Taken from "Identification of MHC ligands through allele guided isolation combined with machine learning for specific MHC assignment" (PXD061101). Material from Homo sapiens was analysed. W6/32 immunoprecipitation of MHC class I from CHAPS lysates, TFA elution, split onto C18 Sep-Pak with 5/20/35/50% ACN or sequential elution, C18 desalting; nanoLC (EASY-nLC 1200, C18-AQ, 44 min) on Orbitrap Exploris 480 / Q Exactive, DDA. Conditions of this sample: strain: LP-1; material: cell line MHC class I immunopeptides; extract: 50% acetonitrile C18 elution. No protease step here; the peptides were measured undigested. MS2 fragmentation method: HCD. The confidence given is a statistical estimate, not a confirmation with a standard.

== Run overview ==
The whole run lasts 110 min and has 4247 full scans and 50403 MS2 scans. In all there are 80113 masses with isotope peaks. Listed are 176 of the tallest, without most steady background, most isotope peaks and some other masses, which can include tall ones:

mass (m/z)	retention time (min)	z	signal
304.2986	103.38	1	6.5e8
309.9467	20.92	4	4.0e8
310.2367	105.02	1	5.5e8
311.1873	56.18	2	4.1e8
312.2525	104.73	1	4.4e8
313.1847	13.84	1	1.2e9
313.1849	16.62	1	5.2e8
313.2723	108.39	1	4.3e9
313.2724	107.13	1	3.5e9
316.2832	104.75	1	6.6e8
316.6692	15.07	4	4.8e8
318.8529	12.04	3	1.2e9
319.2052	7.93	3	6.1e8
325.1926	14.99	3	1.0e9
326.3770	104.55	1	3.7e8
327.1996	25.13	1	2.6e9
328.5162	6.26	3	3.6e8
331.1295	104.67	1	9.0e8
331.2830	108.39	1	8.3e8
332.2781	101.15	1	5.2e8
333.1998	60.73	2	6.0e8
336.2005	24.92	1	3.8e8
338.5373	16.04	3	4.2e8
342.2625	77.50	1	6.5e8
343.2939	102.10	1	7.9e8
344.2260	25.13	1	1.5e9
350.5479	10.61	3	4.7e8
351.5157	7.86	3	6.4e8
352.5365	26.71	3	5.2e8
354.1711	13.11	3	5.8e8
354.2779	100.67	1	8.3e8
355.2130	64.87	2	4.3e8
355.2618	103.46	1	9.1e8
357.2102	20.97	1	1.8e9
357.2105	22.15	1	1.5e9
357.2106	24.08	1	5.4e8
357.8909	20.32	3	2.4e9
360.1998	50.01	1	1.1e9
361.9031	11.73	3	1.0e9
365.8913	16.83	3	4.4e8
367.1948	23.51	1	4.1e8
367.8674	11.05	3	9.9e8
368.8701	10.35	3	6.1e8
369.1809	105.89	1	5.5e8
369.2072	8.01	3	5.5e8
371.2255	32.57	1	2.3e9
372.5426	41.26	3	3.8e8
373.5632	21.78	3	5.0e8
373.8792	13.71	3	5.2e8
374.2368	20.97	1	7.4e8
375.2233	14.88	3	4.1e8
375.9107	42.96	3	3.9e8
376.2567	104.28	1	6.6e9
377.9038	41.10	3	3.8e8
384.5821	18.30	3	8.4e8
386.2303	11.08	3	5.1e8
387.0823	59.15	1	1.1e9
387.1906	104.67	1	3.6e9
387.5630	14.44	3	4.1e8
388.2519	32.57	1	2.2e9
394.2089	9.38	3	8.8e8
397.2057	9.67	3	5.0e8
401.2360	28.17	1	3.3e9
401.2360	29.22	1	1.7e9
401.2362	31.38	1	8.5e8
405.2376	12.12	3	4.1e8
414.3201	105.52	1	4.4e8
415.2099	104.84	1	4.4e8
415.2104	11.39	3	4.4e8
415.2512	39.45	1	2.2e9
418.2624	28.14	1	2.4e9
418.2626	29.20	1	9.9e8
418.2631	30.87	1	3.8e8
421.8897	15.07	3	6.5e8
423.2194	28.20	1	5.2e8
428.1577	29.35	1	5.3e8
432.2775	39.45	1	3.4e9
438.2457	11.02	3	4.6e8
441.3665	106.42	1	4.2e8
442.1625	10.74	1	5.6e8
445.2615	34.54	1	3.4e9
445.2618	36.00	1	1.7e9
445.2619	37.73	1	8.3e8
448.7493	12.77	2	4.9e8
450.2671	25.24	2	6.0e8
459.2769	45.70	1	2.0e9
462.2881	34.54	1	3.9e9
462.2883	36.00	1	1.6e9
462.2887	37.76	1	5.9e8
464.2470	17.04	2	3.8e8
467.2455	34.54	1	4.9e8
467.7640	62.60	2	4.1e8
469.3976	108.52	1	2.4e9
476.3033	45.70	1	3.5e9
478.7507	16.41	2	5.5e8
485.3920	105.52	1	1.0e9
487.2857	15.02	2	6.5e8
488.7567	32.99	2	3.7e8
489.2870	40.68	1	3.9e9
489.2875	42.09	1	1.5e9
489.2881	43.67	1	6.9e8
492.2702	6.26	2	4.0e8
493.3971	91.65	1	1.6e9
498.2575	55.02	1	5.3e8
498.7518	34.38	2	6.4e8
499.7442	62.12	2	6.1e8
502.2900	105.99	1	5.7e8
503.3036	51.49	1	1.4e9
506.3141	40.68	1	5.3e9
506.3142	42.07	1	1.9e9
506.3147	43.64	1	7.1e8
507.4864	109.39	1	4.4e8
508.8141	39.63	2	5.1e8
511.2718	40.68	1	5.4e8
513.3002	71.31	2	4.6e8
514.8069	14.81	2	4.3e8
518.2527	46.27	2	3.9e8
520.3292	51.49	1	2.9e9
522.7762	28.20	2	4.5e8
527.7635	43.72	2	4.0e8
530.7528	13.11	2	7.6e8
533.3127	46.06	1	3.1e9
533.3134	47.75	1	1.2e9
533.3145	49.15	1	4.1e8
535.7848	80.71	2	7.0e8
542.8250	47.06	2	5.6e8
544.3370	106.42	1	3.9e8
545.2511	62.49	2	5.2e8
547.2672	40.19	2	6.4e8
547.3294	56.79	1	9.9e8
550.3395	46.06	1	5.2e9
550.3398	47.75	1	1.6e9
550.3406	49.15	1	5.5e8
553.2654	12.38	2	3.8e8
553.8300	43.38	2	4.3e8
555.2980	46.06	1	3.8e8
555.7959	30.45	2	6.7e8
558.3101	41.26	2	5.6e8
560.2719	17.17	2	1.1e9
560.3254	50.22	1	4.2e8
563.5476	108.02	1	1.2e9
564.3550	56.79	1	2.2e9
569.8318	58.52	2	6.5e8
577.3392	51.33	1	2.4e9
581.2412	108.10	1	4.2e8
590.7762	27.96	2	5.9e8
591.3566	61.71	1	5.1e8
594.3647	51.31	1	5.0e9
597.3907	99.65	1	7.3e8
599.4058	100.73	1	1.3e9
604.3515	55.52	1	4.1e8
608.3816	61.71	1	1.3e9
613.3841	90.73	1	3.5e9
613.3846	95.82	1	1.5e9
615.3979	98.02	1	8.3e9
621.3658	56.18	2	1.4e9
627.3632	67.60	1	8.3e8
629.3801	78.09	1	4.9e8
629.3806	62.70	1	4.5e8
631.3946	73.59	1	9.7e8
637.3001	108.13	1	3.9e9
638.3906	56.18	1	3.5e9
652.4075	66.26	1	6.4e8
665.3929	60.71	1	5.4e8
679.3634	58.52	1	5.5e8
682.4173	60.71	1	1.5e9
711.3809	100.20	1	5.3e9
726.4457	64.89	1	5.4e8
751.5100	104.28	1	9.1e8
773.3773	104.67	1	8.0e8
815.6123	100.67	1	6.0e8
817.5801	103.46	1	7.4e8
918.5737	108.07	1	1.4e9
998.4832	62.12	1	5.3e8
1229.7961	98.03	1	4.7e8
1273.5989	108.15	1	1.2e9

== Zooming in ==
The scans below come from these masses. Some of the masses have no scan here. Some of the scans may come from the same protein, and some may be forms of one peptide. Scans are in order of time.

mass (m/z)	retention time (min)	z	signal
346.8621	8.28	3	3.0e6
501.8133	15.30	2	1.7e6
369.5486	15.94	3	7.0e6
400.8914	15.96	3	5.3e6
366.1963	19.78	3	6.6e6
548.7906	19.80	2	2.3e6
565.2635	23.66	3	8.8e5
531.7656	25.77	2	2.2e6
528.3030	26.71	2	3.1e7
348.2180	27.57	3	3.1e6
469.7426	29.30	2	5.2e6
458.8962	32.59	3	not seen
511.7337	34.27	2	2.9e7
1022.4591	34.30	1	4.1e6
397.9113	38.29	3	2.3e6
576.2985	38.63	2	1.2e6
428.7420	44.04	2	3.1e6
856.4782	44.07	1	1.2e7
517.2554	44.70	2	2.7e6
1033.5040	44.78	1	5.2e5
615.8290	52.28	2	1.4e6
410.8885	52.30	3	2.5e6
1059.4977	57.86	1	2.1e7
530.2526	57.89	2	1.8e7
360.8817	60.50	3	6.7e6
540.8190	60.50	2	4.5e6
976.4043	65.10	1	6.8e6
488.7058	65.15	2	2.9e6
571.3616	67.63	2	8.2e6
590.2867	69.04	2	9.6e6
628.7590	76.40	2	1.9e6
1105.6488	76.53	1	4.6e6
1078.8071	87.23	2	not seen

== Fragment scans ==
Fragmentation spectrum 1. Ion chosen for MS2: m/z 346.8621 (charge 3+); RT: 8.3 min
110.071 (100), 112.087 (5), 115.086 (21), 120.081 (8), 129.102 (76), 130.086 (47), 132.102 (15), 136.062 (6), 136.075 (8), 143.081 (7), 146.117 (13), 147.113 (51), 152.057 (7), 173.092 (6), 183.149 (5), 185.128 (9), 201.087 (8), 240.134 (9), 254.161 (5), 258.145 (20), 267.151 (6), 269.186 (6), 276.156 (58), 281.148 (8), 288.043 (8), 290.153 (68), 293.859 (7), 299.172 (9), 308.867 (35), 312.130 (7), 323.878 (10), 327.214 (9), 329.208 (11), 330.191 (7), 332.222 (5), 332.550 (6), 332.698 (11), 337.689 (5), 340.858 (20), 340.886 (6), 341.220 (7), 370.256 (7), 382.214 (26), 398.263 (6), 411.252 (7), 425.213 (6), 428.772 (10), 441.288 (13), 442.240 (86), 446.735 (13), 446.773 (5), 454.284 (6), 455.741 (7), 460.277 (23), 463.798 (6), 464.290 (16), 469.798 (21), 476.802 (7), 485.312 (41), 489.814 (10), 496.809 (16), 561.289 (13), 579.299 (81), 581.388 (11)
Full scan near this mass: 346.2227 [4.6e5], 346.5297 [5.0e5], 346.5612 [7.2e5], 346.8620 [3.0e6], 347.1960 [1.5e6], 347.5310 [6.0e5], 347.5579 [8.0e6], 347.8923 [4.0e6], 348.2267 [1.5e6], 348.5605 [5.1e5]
Likeliest peptide: RLGDHLAEK (confidence 99%)
Protein: Protein virilizer homolog (VIRMA, Q69YN4)
Assigned peaks: 110.07 = H immonium, 112.09 = R-NH3 immonium, 129.10 = y1-H2O, 130.09 = y1-NH3, 147.11 = y1, 173.09 = int. AE-CO, 185.13 = int. LA, 201.09 = int. AE, 258.15 = y2-H2O, 276.16 = y2, 281.15 = b5-H2O^2, 290.15 = b5^2, 299.17 = y5^2, 327.21 = b3, 337.69 = b6-H2O^2, 340.86 = precursor-H2O^3, 382.21 = b7^2, 425.21 = b4-NH3, 442.24 = b4, 446.74 = b8^2, 460.28 = y4, 561.29 = b5-H2O, 579.30 = b5

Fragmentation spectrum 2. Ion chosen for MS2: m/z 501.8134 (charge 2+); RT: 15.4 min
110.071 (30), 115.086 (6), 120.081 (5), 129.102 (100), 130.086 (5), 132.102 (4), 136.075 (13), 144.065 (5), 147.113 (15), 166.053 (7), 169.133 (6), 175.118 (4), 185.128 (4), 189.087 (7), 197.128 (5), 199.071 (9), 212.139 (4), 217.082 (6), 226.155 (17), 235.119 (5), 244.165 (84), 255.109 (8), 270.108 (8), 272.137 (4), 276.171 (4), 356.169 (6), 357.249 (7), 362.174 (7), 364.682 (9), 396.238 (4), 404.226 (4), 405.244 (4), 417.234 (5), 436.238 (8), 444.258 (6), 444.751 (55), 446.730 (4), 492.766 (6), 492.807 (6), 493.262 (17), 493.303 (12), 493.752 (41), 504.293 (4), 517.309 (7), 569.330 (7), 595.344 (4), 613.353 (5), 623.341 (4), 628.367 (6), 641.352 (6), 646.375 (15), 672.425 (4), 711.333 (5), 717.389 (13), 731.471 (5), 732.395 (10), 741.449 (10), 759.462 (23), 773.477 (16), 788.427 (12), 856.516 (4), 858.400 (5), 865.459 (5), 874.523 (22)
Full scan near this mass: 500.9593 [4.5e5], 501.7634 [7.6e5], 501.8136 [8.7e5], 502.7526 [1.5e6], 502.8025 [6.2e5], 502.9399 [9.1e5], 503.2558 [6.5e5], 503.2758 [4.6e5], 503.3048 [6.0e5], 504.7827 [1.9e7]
Likeliest peptide: KTTTTIIPK (confidence 99%)
Protein: RNA exonuclease 1 homolog (REXO1, Q8N1G1)
Assigned peaks: 129.10 = y1-H2O, 130.09 = y1-NH3, 147.11 = y1, 212.14 = b2-H2O, 226.16 = y2-H2O, 244.17 = y2, 357.25 = y3, 417.23 = int. TTTI, 492.81 = precursor-H2O^2, 493.30 = precursor-NH3^2, 628.37 = b6-H2O, 646.38 = b6, 672.43 = y6, 741.45 = b7-H2O, 759.46 = b7, 773.48 = y7, 856.52 = b8, 874.52 = y8

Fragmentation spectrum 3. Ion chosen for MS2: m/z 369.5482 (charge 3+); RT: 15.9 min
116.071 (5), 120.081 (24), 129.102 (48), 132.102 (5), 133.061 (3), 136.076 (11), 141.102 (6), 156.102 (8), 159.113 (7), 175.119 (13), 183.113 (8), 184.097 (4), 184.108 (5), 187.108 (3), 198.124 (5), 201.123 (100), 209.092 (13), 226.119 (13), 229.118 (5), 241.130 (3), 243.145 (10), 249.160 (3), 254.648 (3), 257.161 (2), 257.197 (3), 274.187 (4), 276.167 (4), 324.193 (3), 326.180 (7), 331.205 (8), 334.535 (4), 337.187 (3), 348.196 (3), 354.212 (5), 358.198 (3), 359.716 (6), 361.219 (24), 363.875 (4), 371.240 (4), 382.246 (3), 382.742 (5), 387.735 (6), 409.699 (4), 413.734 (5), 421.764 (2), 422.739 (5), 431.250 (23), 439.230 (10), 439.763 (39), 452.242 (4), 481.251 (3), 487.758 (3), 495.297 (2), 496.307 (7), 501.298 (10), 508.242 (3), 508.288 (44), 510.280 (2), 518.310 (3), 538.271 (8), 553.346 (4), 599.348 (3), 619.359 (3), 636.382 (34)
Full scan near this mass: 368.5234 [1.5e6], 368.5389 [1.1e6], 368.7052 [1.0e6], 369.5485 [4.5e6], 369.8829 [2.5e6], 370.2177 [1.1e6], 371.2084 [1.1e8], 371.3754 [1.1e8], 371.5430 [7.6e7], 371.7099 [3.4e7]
Likeliest peptide: DINKKFSVR (confidence 99%)
Protein: Vacuolar protein sorting-associated protein 26B (VPS26B, Q4G0F5)
Assigned peaks: 120.08 = F immonium, 159.11 = int. SV-CO, 175.12 = y1, 187.11 = int. SV, 201.12 = a2, 229.12 = b2, 243.15 = int. NK, 254.65 = y4^2, 257.16 = y2-NH3, 257.20 = int. KK, 274.19 = y2, 331.21 = y8^3, 361.22 = y3, 363.88 = precursor-NH3^3, 371.24 = int. NKK, 382.74 = y6^2, 431.25 = y7-NH3^2, 439.76 = y7^2, 496.31 = y8^2, 508.29 = y4, 518.31 = int. NKKF, 599.35 = b5, 619.36 = y5-NH3, 636.38 = y5

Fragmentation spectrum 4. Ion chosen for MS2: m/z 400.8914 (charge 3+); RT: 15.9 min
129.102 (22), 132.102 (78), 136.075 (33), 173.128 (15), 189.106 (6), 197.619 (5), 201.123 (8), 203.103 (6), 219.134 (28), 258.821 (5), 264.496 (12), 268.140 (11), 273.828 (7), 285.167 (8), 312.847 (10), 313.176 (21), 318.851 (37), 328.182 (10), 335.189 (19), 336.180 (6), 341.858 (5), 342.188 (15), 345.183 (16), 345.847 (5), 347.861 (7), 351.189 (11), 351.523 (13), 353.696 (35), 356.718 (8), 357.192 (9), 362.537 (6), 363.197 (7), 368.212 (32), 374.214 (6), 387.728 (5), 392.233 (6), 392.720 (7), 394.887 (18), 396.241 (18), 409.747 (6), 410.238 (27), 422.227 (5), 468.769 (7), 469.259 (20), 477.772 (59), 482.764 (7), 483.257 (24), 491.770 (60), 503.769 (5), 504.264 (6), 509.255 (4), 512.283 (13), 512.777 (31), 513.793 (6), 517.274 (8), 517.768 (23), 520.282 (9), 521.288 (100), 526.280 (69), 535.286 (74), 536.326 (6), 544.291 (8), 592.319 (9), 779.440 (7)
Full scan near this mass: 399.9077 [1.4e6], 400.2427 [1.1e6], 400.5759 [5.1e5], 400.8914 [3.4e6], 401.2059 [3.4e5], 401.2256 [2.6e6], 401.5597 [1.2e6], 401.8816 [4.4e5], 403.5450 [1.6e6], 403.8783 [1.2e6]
Likeliest peptide: QRHQRLYSL (confidence 99%)
Protein: Huntingtin (HTT, P42858)
Assigned peaks: 132.10 = y1, 136.08 = Y immonium, 201.12 = y2-H2O, 203.10 = b3-NH3^2, 219.13 = y2, 268.14 = b2-NH3, 285.17 = b2, 345.18 = b5-NH3^2, 353.70 = b5^2, 394.89 = precursor-H2O^3, 410.24 = b6^2, 422.23 = b3, 482.76 = b7-H2O^2, 483.26 = b7-NH3^2, 491.77 = b7^2, 526.28 = b8-H2O^2, 535.29 = b8^2, 779.44 = y6

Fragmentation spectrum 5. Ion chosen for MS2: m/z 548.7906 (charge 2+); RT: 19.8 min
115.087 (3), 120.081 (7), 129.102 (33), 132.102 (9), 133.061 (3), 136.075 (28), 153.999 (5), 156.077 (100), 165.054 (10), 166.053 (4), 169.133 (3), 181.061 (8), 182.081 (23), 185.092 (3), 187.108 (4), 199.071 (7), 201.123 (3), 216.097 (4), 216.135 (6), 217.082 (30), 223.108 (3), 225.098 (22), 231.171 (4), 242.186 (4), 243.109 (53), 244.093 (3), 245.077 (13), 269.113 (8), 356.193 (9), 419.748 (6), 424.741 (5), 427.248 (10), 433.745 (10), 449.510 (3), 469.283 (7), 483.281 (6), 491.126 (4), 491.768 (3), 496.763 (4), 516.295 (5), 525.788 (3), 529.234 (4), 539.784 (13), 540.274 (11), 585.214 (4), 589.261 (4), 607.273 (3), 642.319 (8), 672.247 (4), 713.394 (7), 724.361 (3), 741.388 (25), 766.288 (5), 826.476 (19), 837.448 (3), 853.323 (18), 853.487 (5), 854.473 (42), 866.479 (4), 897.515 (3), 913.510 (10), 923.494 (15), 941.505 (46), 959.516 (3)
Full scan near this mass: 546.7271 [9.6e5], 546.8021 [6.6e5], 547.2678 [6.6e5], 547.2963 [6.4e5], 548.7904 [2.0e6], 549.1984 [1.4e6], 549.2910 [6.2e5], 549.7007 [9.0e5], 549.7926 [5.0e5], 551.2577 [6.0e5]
Likeliest peptide: NEERLVISH (confidence 99%)
Protein: Pecanex-like protein 3 (PCNX3, Q9H6A9)
Assigned peaks: 156.08 = y1, 201.12 = int. IS, 216.10 = a2, 225.10 = y2-H2O, 243.11 = y2, 244.09 = b2, 356.19 = y3, 427.25 = y7^2, 491.77 = y8^2, 529.23 = b4, 539.78 = precursor-H2O^2, 540.27 = precursor-NH3^2, 642.32 = b5, 713.39 = a6, 724.36 = b6-NH3, 741.39 = b6, 826.48 = a7, 837.45 = b7-NH3, 853.49 = y7, 854.47 = b7, 913.51 = a8, 923.49 = b8-H2O, 941.51 = b8

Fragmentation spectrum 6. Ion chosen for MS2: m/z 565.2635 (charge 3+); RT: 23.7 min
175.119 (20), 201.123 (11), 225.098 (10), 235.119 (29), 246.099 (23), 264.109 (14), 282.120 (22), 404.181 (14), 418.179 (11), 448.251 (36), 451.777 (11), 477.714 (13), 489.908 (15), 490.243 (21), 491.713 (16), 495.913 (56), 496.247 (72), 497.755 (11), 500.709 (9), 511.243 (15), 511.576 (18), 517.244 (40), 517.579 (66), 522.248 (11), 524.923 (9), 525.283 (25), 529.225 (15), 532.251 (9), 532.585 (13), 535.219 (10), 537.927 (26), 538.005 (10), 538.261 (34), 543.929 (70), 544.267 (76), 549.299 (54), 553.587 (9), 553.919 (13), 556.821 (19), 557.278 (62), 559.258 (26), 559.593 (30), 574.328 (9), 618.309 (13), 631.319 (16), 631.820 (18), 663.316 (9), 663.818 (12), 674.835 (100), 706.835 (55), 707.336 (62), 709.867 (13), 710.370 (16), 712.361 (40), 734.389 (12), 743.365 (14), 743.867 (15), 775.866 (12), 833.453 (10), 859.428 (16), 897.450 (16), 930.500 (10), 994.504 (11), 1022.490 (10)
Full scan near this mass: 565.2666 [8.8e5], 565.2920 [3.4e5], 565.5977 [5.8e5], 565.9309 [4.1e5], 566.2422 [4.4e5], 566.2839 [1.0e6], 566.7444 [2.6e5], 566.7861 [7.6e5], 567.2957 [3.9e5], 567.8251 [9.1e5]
Likeliest peptide: no confident match

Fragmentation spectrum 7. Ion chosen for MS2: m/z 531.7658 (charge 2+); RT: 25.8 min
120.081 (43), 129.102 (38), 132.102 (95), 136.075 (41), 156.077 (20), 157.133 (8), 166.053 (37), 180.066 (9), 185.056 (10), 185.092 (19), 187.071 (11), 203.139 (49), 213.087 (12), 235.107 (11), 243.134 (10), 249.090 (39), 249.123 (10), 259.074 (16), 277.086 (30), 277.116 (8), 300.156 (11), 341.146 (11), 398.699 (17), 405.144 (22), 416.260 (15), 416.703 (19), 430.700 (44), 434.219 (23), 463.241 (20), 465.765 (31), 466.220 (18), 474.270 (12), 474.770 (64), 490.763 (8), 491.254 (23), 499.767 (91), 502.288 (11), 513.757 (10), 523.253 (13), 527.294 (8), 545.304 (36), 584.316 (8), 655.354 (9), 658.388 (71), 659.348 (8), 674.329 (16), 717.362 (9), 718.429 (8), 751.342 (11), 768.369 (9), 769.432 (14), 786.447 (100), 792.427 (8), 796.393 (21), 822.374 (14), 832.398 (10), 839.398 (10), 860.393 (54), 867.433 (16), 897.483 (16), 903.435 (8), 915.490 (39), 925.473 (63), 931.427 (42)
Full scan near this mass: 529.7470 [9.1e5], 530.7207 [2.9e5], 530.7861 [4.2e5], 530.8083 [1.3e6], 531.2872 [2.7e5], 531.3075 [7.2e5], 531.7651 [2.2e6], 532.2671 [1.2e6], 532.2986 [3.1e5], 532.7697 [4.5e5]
Likeliest peptide: M[Oxidation]EQLRGEAL (confidence 99%)
Protein: Glutamine--tRNA ligase (QARS1, P47897)
Assigned peaks: 132.10 = y1, 187.07 = int. GE, 203.14 = y2, 213.09 = b2-CH4SO, 249.09 = a2, 259.07 = b2-H2O, 277.09 = b2, 341.15 = b3-CH4SO, 405.14 = b3, 430.70 = b7^2, 466.22 = b8^2, 499.77 = precursor-CH4SO^2, 523.25 = precursor-NH3^2, 527.29 = y5-H2O, 545.30 = y5, 658.39 = y6, 674.33 = b5, 786.45 = y7, 796.39 = b7-CH4SO, 832.40 = a7, 860.39 = b7, 867.43 = b8-CH4SO, 897.48 = y8-H2O, 903.44 = a8, 915.49 = y8, 931.43 = b8

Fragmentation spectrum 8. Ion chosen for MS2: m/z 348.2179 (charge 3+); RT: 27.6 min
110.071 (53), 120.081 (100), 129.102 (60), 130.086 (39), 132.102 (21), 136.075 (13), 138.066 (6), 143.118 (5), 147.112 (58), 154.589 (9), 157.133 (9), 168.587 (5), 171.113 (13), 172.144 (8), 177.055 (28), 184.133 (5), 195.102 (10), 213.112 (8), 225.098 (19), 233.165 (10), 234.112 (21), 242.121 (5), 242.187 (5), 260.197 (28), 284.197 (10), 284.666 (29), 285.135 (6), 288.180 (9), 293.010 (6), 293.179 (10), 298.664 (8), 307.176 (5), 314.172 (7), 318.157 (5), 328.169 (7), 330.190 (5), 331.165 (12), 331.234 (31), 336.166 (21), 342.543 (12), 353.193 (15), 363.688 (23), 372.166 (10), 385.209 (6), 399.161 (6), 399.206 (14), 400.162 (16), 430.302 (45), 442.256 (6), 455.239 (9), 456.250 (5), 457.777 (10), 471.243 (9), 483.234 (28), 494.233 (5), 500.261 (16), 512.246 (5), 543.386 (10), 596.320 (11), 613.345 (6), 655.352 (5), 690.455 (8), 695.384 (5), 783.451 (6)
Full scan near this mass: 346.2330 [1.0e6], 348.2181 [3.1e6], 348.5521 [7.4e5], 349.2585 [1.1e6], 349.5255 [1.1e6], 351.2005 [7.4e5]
Likeliest peptide: KSHFIVALK (confidence 99%)
Protein: Aurora kinase B (AURKB, Q96GD4)
Assigned peaks: 110.07 = H immonium, 120.08 = F immonium, 129.10 = y1-H2O, 130.09 = y1-NH3, 143.12 = int. VA-CO, 147.11 = y1, 168.59 = b3-NH3^2, 171.11 = int. VA, 225.10 = int. SH, 242.12 = b4-NH3^2, 242.19 = y2-H2O, 260.20 = y2, 284.20 = int. IVA, 285.14 = int. HF, 298.66 = b5-NH3^2, 307.18 = b5^2, 331.23 = y3, 336.17 = b3-NH3, 342.54 = precursor-NH3^3, 353.19 = b3, 372.17 = int. SHF, 430.30 = y4, 457.78 = y8^2, 483.23 = b4-NH3, 500.26 = b4, 543.39 = y5, 596.32 = b5-NH3, 613.35 = b5, 690.46 = y6, 695.38 = b6-NH3, 783.45 = b7

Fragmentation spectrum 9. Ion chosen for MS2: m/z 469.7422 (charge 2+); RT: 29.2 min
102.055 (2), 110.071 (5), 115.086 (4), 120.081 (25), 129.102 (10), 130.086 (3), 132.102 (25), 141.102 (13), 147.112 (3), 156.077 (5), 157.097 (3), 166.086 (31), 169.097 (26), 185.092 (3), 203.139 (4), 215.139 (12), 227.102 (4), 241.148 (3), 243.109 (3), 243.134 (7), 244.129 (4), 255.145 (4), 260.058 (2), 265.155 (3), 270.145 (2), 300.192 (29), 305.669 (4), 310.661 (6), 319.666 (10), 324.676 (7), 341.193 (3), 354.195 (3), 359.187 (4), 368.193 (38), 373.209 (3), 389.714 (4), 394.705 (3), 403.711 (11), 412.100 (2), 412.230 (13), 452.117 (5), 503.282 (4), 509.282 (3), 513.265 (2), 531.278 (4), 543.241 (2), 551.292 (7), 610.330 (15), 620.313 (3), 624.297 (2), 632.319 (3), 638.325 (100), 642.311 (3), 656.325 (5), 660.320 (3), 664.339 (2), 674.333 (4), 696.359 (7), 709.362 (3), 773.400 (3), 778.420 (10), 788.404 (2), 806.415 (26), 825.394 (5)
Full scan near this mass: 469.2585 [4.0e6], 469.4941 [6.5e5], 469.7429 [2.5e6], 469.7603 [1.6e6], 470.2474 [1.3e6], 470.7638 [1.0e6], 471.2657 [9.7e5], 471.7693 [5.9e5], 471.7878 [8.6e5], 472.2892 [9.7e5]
Likeliest peptide: IEDKSTVF (confidence 50%)
Protein: Lanosterol synthase (LSS, P48449), if the peptide is right
Assigned peaks: 102.06 = E immonium, 120.08 = F immonium, 166.09 = y1, 215.14 = a2, 243.13 = b2, 265.16 = y2, 656.33 = b6-H2O, 674.33 = b6, 696.36 = y6, 773.40 = b7, 825.39 = y7

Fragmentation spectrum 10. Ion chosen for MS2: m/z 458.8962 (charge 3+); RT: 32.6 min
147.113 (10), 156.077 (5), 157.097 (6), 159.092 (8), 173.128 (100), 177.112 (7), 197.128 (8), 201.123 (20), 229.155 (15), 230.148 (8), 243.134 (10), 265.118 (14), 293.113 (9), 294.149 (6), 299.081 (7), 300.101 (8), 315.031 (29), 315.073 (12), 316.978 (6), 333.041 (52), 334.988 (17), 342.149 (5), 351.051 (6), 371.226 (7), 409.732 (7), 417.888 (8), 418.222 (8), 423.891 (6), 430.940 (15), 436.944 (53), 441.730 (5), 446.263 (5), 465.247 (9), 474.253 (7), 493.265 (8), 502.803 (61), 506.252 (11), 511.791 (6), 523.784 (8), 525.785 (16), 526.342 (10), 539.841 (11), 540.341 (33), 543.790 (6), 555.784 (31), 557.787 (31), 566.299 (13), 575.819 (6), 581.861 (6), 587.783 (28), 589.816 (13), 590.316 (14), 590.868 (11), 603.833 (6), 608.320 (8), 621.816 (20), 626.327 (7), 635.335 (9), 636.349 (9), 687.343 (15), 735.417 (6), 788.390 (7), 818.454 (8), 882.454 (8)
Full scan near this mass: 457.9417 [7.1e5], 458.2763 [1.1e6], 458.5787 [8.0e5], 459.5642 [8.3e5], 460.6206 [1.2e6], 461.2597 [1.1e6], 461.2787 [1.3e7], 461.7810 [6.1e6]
Likeliest peptide: unknown

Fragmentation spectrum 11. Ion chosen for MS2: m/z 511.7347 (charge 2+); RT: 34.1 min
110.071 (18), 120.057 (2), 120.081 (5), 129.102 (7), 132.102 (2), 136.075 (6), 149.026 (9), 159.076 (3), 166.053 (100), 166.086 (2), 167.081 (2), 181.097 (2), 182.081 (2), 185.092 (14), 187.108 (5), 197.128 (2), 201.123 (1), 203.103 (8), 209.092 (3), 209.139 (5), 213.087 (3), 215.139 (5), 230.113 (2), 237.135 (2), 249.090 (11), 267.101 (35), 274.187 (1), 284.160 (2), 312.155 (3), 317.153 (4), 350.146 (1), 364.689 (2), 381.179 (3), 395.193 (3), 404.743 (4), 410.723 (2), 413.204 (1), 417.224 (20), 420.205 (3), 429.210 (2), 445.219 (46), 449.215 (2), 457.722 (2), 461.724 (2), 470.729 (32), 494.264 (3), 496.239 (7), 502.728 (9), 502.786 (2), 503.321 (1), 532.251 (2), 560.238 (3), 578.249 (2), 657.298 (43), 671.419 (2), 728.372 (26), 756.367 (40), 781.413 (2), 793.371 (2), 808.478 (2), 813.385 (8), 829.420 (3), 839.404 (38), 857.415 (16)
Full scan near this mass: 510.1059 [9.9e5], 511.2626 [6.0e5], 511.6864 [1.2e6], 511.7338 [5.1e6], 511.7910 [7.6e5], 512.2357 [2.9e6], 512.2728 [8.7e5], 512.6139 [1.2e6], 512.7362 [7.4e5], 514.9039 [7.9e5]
Likeliest peptide: [Gln->pyro-Glu]-QPVHPDVTM[Oxidation] (confidence 99%)
Protein: E3 SUMO-protein ligase PIAS3 (PIAS3, Q9Y6X2)
Assigned peaks: 110.07 = H immonium, 166.05 = y1, 181.10 = a2, 185.09 = int. PD-CO, 197.13 = int. PV, 201.12 = int. VT, 203.10 = y2-CH4SO, 209.09 = b2, 209.14 = int. VH-CO, 213.09 = int. PD, 237.14 = int. VH, 249.09 = y2-H2O, 267.10 = y2, 312.16 = int. PDV, 350.15 = int. HPD, 413.20 = int. PDVT, 417.22 = a4, 420.21 = b8-H2O^2, 429.21 = b8^2, 445.22 = b4, 449.22 = int. VHPD, 502.73 = precursor-H2O^2, 560.24 = y5-H2O, 578.25 = y5, 657.30 = b6, 728.37 = a7, 756.37 = b7, 829.42 = a8, 839.40 = b8-H2O, 857.42 = b8

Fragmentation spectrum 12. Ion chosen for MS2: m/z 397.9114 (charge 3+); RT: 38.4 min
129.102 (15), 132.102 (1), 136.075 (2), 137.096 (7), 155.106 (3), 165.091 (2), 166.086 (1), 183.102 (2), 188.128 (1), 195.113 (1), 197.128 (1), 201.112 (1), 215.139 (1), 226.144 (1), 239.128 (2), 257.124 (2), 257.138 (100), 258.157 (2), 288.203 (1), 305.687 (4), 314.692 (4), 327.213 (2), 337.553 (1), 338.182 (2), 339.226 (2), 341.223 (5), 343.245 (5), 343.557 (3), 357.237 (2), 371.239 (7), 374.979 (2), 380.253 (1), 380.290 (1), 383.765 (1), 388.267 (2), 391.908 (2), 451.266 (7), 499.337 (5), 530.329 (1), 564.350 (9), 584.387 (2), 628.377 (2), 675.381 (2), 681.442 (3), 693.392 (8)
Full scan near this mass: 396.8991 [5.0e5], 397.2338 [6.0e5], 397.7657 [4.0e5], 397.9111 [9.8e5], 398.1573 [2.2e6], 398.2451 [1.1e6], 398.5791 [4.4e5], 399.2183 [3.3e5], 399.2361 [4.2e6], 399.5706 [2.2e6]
Likeliest peptide: RTLKEILRY (confidence 99%)
Protein: DNA dC->dU-editing enzyme APOBEC-3B (APOBEC3B, Q9UH17)
Assigned peaks: 136.08 = Y immonium, 258.16 = b2, 305.69 = b5-H2O^2, 314.69 = b5^2, 338.18 = y2, 343.25 = a3, 371.24 = b3, 391.91 = precursor-H2O^3, 451.27 = y3, 499.34 = b4, 564.35 = y4, 628.38 = b5, 675.38 = y5-H2O, 693.39 = y5

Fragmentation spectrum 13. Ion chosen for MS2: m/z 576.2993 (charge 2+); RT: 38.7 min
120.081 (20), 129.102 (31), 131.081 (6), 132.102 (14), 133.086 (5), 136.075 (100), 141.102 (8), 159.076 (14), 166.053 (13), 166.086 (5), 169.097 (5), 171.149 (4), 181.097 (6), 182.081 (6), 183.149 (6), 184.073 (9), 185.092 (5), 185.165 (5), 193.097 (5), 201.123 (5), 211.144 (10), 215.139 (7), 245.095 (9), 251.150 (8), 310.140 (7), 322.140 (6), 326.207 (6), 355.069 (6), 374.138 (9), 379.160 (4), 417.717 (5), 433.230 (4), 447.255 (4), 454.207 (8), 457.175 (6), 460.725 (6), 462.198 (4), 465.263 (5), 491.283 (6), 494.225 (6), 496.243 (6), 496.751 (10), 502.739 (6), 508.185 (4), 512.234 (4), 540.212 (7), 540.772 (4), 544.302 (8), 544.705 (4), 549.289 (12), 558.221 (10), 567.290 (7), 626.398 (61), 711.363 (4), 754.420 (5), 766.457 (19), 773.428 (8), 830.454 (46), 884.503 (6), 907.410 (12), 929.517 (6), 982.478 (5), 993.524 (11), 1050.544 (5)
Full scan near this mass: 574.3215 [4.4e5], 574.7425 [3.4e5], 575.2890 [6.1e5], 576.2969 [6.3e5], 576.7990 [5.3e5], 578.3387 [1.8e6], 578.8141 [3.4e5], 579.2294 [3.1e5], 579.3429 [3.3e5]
Likeliest peptide: TGYGM[Oxidation]PRQIL (confidence 98%)
Protein: Transgelin-2 (TAGLN2, P37802)
Assigned peaks: 131.08 = a2, 132.10 = y1, 136.08 = Y immonium, 159.08 = b2, 245.10 = int. M[Oxidation]P, 322.14 = b3, 379.16 = b4, 454.21 = b8^2, 462.20 = b5-CH4SO, 508.19 = b5-H2O, 544.30 = precursor-CH4SO^2, 567.29 = precursor-H2O^2, 626.40 = y5, 766.46 = y7-CH4SO, 773.43 = y6, 830.45 = y7, 907.41 = b8, 929.52 = y8-CH4SO, 993.52 = y8, 1050.54 = y9

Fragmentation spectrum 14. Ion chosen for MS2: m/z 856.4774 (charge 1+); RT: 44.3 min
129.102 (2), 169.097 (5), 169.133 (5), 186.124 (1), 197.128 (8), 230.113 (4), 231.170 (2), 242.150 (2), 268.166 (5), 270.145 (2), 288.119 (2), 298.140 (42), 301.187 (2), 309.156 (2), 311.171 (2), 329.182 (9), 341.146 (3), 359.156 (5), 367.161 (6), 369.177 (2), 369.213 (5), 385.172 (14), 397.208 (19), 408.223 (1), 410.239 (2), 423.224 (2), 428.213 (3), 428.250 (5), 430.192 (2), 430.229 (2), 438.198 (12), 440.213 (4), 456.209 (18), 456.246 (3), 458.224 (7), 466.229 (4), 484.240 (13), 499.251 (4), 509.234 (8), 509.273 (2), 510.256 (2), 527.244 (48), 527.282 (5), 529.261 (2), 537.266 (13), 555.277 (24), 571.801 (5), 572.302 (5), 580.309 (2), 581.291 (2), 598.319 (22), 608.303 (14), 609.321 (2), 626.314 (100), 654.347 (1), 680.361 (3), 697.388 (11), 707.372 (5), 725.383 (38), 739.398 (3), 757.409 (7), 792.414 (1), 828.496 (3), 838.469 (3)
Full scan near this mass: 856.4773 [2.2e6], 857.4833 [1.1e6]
Likeliest peptide: VPAESAAVL (confidence 99%)
Protein: Zinc finger protein Aiolos (IKZF3, Q9UKT9)
Assigned peaks: 169.10 = int. PA, 169.13 = a2, 197.13 = b2, 230.11 = int. SAA, 231.17 = y2, 242.15 = int. AAV, 268.17 = b3, 288.12 = int. AES, 298.14 = int. PAE, 329.18 = int. SAAV, 359.16 = int. AESA, 369.21 = a4, 385.17 = int. PAES, 397.21 = b4, 456.21 = int. PAESA, 456.25 = a5, 466.23 = b5-H2O, 484.24 = b5, 527.24 = int. PAESAA, 527.28 = a6, 537.27 = b6-H2O, 555.28 = b6, 598.32 = a7, 608.30 = b7-H2O, 626.31 = b7, 697.39 = a8, 707.37 = b8-H2O, 725.38 = b8, 739.40 = y8-H2O, 757.41 = y8, 838.47 = precursor-H2O

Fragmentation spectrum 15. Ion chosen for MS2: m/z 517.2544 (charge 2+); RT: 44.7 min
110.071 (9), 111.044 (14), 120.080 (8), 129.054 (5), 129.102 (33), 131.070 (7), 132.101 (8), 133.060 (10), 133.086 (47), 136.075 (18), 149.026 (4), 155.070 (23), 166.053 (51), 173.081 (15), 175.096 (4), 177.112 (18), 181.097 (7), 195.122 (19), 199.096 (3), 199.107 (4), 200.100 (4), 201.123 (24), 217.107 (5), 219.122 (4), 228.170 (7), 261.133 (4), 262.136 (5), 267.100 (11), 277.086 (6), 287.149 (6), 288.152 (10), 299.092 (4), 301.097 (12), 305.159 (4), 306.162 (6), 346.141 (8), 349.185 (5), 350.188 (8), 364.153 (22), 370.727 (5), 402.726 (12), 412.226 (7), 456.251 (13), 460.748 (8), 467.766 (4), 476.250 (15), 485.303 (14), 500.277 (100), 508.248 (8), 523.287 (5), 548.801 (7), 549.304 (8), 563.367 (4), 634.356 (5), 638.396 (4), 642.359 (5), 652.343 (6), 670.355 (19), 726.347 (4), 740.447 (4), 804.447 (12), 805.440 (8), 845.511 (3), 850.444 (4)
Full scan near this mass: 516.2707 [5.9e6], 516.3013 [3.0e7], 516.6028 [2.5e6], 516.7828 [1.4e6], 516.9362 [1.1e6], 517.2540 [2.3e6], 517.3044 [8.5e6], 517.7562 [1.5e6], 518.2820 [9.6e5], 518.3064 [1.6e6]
Likeliest peptide: [Gln->pyro-Glu]-QPVKSFPTM[Oxidation] (confidence 99%)
Protein: Protein virilizer homolog (VIRMA, Q69YN4)
Assigned peaks: 120.08 = F immonium, 166.05 = y1, 181.10 = a2, 267.10 = y2, 346.14 = y3-H2O, 364.15 = y3, 508.25 = precursor-H2O^2, 523.29 = b5, 642.36 = a6, 652.34 = b6-H2O, 670.36 = b6, 726.35 = y6, 850.44 = b8-H2O

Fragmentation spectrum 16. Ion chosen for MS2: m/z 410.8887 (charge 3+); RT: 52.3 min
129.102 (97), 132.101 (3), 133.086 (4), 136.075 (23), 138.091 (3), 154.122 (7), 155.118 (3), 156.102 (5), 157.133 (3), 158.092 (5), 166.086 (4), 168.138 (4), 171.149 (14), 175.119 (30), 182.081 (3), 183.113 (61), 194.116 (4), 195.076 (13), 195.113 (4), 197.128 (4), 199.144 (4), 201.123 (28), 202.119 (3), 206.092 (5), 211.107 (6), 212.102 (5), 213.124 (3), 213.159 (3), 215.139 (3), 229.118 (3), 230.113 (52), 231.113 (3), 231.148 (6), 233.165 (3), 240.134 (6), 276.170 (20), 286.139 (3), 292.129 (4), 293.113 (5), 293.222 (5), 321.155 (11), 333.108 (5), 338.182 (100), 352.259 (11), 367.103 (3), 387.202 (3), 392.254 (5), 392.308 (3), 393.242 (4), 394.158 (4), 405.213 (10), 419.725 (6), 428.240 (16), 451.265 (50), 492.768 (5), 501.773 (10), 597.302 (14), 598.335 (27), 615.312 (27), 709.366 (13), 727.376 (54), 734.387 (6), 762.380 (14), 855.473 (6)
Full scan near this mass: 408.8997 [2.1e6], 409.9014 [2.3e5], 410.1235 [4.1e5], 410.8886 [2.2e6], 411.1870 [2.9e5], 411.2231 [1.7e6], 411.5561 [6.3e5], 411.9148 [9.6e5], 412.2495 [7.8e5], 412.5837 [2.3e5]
Likeliest peptide: EVFKEFIYR (confidence 99%)
Protein: Huntingtin (HTT, P42858)
Assigned peaks: 136.08 = Y immonium, 158.09 = y1-NH3, 175.12 = y1, 201.12 = a2, 211.11 = b2-H2O, 229.12 = b2, 276.17 = int. FK, 321.16 = y2-NH3, 338.18 = y2, 405.21 = precursor-NH3^3, 419.73 = y6-NH3^2, 428.24 = y6^2, 451.27 = y3, 492.77 = y7-H2O^2, 501.77 = y7^2, 598.34 = y4, 615.31 = b5-H2O, 709.37 = y5-H2O, 727.38 = y5, 762.38 = b6-H2O, 855.47 = y6

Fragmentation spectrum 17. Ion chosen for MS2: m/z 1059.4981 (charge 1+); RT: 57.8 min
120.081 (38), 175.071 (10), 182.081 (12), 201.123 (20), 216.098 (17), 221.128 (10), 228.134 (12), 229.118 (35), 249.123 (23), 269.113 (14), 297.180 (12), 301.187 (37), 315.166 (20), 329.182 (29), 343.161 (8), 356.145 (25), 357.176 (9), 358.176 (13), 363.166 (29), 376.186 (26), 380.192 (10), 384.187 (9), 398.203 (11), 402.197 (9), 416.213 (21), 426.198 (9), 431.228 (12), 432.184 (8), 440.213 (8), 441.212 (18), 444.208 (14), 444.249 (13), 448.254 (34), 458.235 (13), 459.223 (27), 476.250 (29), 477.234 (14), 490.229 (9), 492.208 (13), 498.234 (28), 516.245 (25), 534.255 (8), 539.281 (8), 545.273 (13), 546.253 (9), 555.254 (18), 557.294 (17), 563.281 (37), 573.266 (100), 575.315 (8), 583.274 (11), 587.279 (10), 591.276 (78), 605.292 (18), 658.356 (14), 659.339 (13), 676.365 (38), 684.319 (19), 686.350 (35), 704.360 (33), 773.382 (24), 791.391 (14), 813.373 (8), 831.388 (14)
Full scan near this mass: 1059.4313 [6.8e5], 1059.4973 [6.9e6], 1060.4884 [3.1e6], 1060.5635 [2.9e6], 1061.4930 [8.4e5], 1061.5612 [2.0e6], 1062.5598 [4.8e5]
Likeliest peptide: EVFTGGISSY (confidence 99%)
Protein: Terminal nucleotidyltransferase 4A (TENT4A, Q5XG87)
Assigned peaks: 120.08 = F immonium, 175.07 = int. SS, 182.08 = y1, 201.12 = a2, 216.10 = int. TGG, 221.13 = int. FT-CO, 228.13 = int. GGI, 229.12 = b2, 249.12 = int. FT, 269.11 = y2, 315.17 = int. GGIS, 329.18 = int. TGGI, 356.15 = y3, 363.17 = int. FTGG, 376.19 = b3, 477.23 = b4, 516.25 = b5-H2O, 534.26 = b5, 563.28 = a6, 573.27 = b6-H2O, 583.27 = y6, 591.28 = b6, 676.37 = a7, 684.32 = y7, 686.35 = b7-H2O, 704.36 = b7, 773.38 = b8-H2O, 791.39 = b8, 813.37 = y8-H2O, 831.39 = y8

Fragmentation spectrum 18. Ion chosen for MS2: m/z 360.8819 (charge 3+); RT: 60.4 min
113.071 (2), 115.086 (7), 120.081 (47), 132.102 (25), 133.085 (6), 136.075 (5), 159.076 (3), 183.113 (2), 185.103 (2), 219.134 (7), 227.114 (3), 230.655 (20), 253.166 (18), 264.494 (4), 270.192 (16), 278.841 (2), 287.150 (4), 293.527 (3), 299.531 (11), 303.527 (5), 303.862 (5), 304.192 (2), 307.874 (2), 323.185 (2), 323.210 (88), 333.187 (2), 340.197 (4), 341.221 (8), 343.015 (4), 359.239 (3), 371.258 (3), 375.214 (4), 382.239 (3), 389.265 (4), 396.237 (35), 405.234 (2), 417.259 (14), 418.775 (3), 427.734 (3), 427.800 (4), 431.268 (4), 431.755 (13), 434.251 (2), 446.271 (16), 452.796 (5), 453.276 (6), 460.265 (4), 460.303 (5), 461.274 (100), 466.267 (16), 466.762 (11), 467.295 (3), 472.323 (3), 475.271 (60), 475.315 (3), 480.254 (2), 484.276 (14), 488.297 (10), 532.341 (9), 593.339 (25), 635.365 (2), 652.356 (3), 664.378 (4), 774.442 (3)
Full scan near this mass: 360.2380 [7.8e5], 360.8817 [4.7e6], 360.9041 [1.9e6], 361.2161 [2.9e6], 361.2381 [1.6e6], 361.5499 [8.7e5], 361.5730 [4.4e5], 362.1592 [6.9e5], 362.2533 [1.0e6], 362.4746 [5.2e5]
Likeliest peptide: LRFAFRASL (confidence 99%)
Protein: Nucleoporin NDC1 (NDC1, Q9BTX1)
Assigned peaks: 120.08 = F immonium, 132.10 = y1, 159.08 = int. AS, 219.13 = y2, 253.17 = b2-NH3, 270.19 = b2, 323.19 = y8^3, 375.21 = int. RFA, 389.27 = a3, 396.24 = b6^2, 417.26 = b3, 431.76 = b7^2, 446.27 = y4, 460.30 = a4, 466.27 = b8-H2O^2, 466.76 = b8-NH3^2, 475.27 = b8^2, 484.28 = y8^2, 488.30 = b4, 593.34 = y5, 635.37 = b5, 664.38 = y6, 774.44 = b6-NH3

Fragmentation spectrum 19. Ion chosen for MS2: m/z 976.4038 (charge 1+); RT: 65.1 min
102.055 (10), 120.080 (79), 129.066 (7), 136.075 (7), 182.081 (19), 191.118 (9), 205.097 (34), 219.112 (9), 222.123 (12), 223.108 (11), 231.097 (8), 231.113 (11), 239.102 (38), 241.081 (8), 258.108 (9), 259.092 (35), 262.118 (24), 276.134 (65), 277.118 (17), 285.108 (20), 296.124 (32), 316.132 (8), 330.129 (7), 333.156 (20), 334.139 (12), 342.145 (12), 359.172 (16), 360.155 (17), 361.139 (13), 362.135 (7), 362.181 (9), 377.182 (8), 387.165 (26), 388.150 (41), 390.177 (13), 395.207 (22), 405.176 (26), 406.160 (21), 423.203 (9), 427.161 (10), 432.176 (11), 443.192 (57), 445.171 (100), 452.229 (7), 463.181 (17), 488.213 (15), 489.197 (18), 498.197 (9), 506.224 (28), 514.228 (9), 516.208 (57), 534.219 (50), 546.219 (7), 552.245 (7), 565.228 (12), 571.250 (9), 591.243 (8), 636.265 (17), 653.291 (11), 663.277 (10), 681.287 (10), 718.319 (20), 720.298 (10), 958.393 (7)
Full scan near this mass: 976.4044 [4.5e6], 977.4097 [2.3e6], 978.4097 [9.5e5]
Likeliest peptide: EEFGAFGGY (confidence 99%)
Protein: Melanoma-associated antigen D4 (MAGED4, Q96JG8)
Assigned peaks: 102.06 = a1, 120.08 = F immonium, 129.07 = int. GA, 136.08 = Y immonium, 182.08 = y1, 191.12 = int. AF-CO, 205.10 = int. FG, 219.11 = int. AF, 231.10 = a2, 239.10 = y2, 259.09 = b2, 262.12 = int. FGG, 276.13 = int. FGA, 277.12 = int. EF, 296.12 = y3, 333.16 = int. GAFG, 334.14 = int. EFG, 405.18 = int. EFGA, 406.16 = b3, 423.20 = int. FGAF, 443.19 = y4, 445.17 = b4-H2O, 463.18 = b4, 506.22 = a5, 514.23 = y5, 516.21 = b5-H2O, 534.22 = b5, 571.25 = y6, 653.29 = a6, 663.28 = b6-H2O, 681.29 = b6, 718.32 = y7, 720.30 = b7-H2O, 958.39 = precursor-H2O

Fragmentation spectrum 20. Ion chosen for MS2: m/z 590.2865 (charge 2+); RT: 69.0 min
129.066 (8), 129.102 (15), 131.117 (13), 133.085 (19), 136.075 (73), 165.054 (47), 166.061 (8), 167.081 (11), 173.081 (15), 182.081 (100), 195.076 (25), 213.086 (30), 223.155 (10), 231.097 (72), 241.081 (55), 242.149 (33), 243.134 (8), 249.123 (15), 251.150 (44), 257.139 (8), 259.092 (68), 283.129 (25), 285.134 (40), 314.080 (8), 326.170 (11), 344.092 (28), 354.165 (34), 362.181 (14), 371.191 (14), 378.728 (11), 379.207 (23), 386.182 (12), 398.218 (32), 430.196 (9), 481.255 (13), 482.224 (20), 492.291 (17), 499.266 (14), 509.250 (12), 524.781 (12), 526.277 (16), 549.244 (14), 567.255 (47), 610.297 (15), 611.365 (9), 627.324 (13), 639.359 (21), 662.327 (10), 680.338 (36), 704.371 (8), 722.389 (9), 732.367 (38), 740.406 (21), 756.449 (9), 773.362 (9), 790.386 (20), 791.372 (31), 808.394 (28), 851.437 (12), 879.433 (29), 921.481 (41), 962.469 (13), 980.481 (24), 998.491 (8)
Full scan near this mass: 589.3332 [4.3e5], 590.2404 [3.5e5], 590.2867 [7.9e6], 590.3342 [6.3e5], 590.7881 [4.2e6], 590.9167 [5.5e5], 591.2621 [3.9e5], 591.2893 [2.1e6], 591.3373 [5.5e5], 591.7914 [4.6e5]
Likeliest peptide: EELQLHFTY (confidence 99%)
Protein: Dymeclin (DYM, Q7RTS9)
Assigned peaks: 136.08 = Y immonium, 182.08 = y1, 223.16 = int. LH-CO, 231.10 = a2, 241.08 = b2-H2O, 242.15 = int. LQ, 243.13 = int. EL, 249.12 = int. FT, 251.15 = int. LH, 257.14 = int. HF-CO, 259.09 = b2, 283.13 = y2, 285.13 = int. HF, 354.17 = b3-H2O, 371.19 = int. ELQ, 379.21 = int. QLH, 386.18 = int. HFT, 398.22 = int. LHF, 430.20 = y3, 482.22 = b4-H2O, 492.29 = int. LQLH, 499.27 = int. LHFT, 526.28 = int. QLHF, 549.24 = y4-H2O, 567.26 = y4, 662.33 = y5-H2O, 680.34 = y5, 732.37 = b6-H2O, 790.39 = y6-H2O, 791.37 = y6-NH3, 808.39 = y6, 879.43 = b7-H2O, 921.48 = y7, 980.48 = b8-H2O, 998.49 = b8

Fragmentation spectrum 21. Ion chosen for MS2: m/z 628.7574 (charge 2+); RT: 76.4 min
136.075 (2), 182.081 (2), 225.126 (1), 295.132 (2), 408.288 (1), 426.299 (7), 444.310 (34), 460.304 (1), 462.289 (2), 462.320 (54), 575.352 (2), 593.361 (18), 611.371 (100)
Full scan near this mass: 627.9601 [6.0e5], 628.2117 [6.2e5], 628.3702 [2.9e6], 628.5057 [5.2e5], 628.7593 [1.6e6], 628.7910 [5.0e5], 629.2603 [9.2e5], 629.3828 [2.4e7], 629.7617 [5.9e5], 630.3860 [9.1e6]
Likeliest peptide: QEFPWEEEY (confidence 60%)
Protein: FIGNL1-interacting regulator of recombination and mitosis (FIRRM, Q9NSG2), if the peptide is right
Assigned peaks: 136.08 = Y immonium, 182.08 = y1

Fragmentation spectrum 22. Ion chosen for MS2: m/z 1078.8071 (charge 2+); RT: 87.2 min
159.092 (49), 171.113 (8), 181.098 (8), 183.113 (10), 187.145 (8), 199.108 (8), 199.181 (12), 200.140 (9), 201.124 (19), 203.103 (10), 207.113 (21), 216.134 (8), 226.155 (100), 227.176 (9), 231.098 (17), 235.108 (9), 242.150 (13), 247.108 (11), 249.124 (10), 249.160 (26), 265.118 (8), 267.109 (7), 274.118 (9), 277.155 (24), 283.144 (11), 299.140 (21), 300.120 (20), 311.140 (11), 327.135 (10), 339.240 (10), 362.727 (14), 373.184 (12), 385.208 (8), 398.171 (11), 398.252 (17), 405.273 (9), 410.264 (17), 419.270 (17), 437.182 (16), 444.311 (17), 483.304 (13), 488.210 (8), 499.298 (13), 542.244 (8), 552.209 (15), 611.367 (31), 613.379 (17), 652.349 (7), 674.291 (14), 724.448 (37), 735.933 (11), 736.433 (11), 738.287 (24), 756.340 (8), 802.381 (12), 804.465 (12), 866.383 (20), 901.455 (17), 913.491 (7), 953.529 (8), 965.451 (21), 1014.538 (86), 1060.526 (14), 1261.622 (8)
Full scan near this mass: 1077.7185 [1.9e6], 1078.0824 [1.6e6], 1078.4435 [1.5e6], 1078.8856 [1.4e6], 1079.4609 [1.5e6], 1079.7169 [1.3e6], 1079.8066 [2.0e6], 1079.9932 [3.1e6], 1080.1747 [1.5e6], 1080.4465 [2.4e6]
Likeliest peptide: no peptide assigned

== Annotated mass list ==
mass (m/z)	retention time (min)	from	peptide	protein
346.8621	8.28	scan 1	RLGDHLAEK	VIRMA
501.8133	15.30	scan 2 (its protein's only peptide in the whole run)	KTTTTIIPK	REXO1 (rests on one peptide)
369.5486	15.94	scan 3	DINKKFSVR	VPS26B
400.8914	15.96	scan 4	QRHQRLYSL	HTT
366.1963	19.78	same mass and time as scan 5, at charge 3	NEERLVISH	PCNX3
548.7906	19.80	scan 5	NEERLVISH	PCNX3
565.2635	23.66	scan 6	unassigned	-
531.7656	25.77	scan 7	M[Oxidation]EQLRGEAL	QARS1
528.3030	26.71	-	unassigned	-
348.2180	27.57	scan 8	KSHFIVALK	AURKB
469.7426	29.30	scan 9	IEDKSTVF (uncertain)	LSS, if the peptide is right
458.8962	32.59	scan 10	unassigned	-
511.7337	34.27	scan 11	[Gln->pyro-Glu]-QPVHPDVTM[Oxidation]	PIAS3
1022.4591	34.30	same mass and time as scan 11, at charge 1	[Gln->pyro-Glu]-QPVHPDVTM[Oxidation]	PIAS3
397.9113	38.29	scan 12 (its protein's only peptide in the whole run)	RTLKEILRY	APOBEC3B (rests on one peptide)
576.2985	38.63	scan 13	TGYGM[Oxidation]PRQIL	TAGLN2
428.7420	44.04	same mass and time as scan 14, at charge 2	VPAESAAVL	IKZF3
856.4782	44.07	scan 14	VPAESAAVL	IKZF3
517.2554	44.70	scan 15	[Gln->pyro-Glu]-QPVKSFPTM[Oxidation]	VIRMA
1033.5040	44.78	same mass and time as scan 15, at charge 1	[Gln->pyro-Glu]-QPVKSFPTM[Oxidation]	VIRMA
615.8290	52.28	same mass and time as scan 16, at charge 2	EVFKEFIYR	HTT
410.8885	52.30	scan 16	EVFKEFIYR	HTT
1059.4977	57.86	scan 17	EVFTGGISSY	TENT4A
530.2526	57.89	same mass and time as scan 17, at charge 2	EVFTGGISSY	TENT4A
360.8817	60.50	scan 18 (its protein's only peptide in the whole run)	LRFAFRASL	NDC1 (rests on one peptide)
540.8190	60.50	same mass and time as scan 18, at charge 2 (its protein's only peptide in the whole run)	LRFAFRASL	NDC1 (rests on one peptide)
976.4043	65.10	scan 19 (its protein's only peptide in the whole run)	EEFGAFGGY	MAGED4 (rests on one peptide)
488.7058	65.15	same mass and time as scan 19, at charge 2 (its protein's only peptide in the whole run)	EEFGAFGGY	MAGED4 (rests on one peptide)
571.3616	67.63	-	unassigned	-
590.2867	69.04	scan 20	EELQLHFTY	DYM
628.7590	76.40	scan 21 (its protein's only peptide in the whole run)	QEFPWEEEY (uncertain)	FIRRM, if the peptide is right (rests on one peptide)
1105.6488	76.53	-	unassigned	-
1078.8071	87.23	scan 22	unassigned	-

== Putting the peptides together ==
- Scans 1 and 15: 2 peptides of Protein virilizer homolog (VIRMA, Q69YN4). These scans cover residues 568-576 and 648-656 of its 1812 residues.
- Scans 4 and 16: 2 peptides of Huntingtin (HTT, P42858). These scans cover residues 2050-2058 and 2444-2452 of its 3142 residues.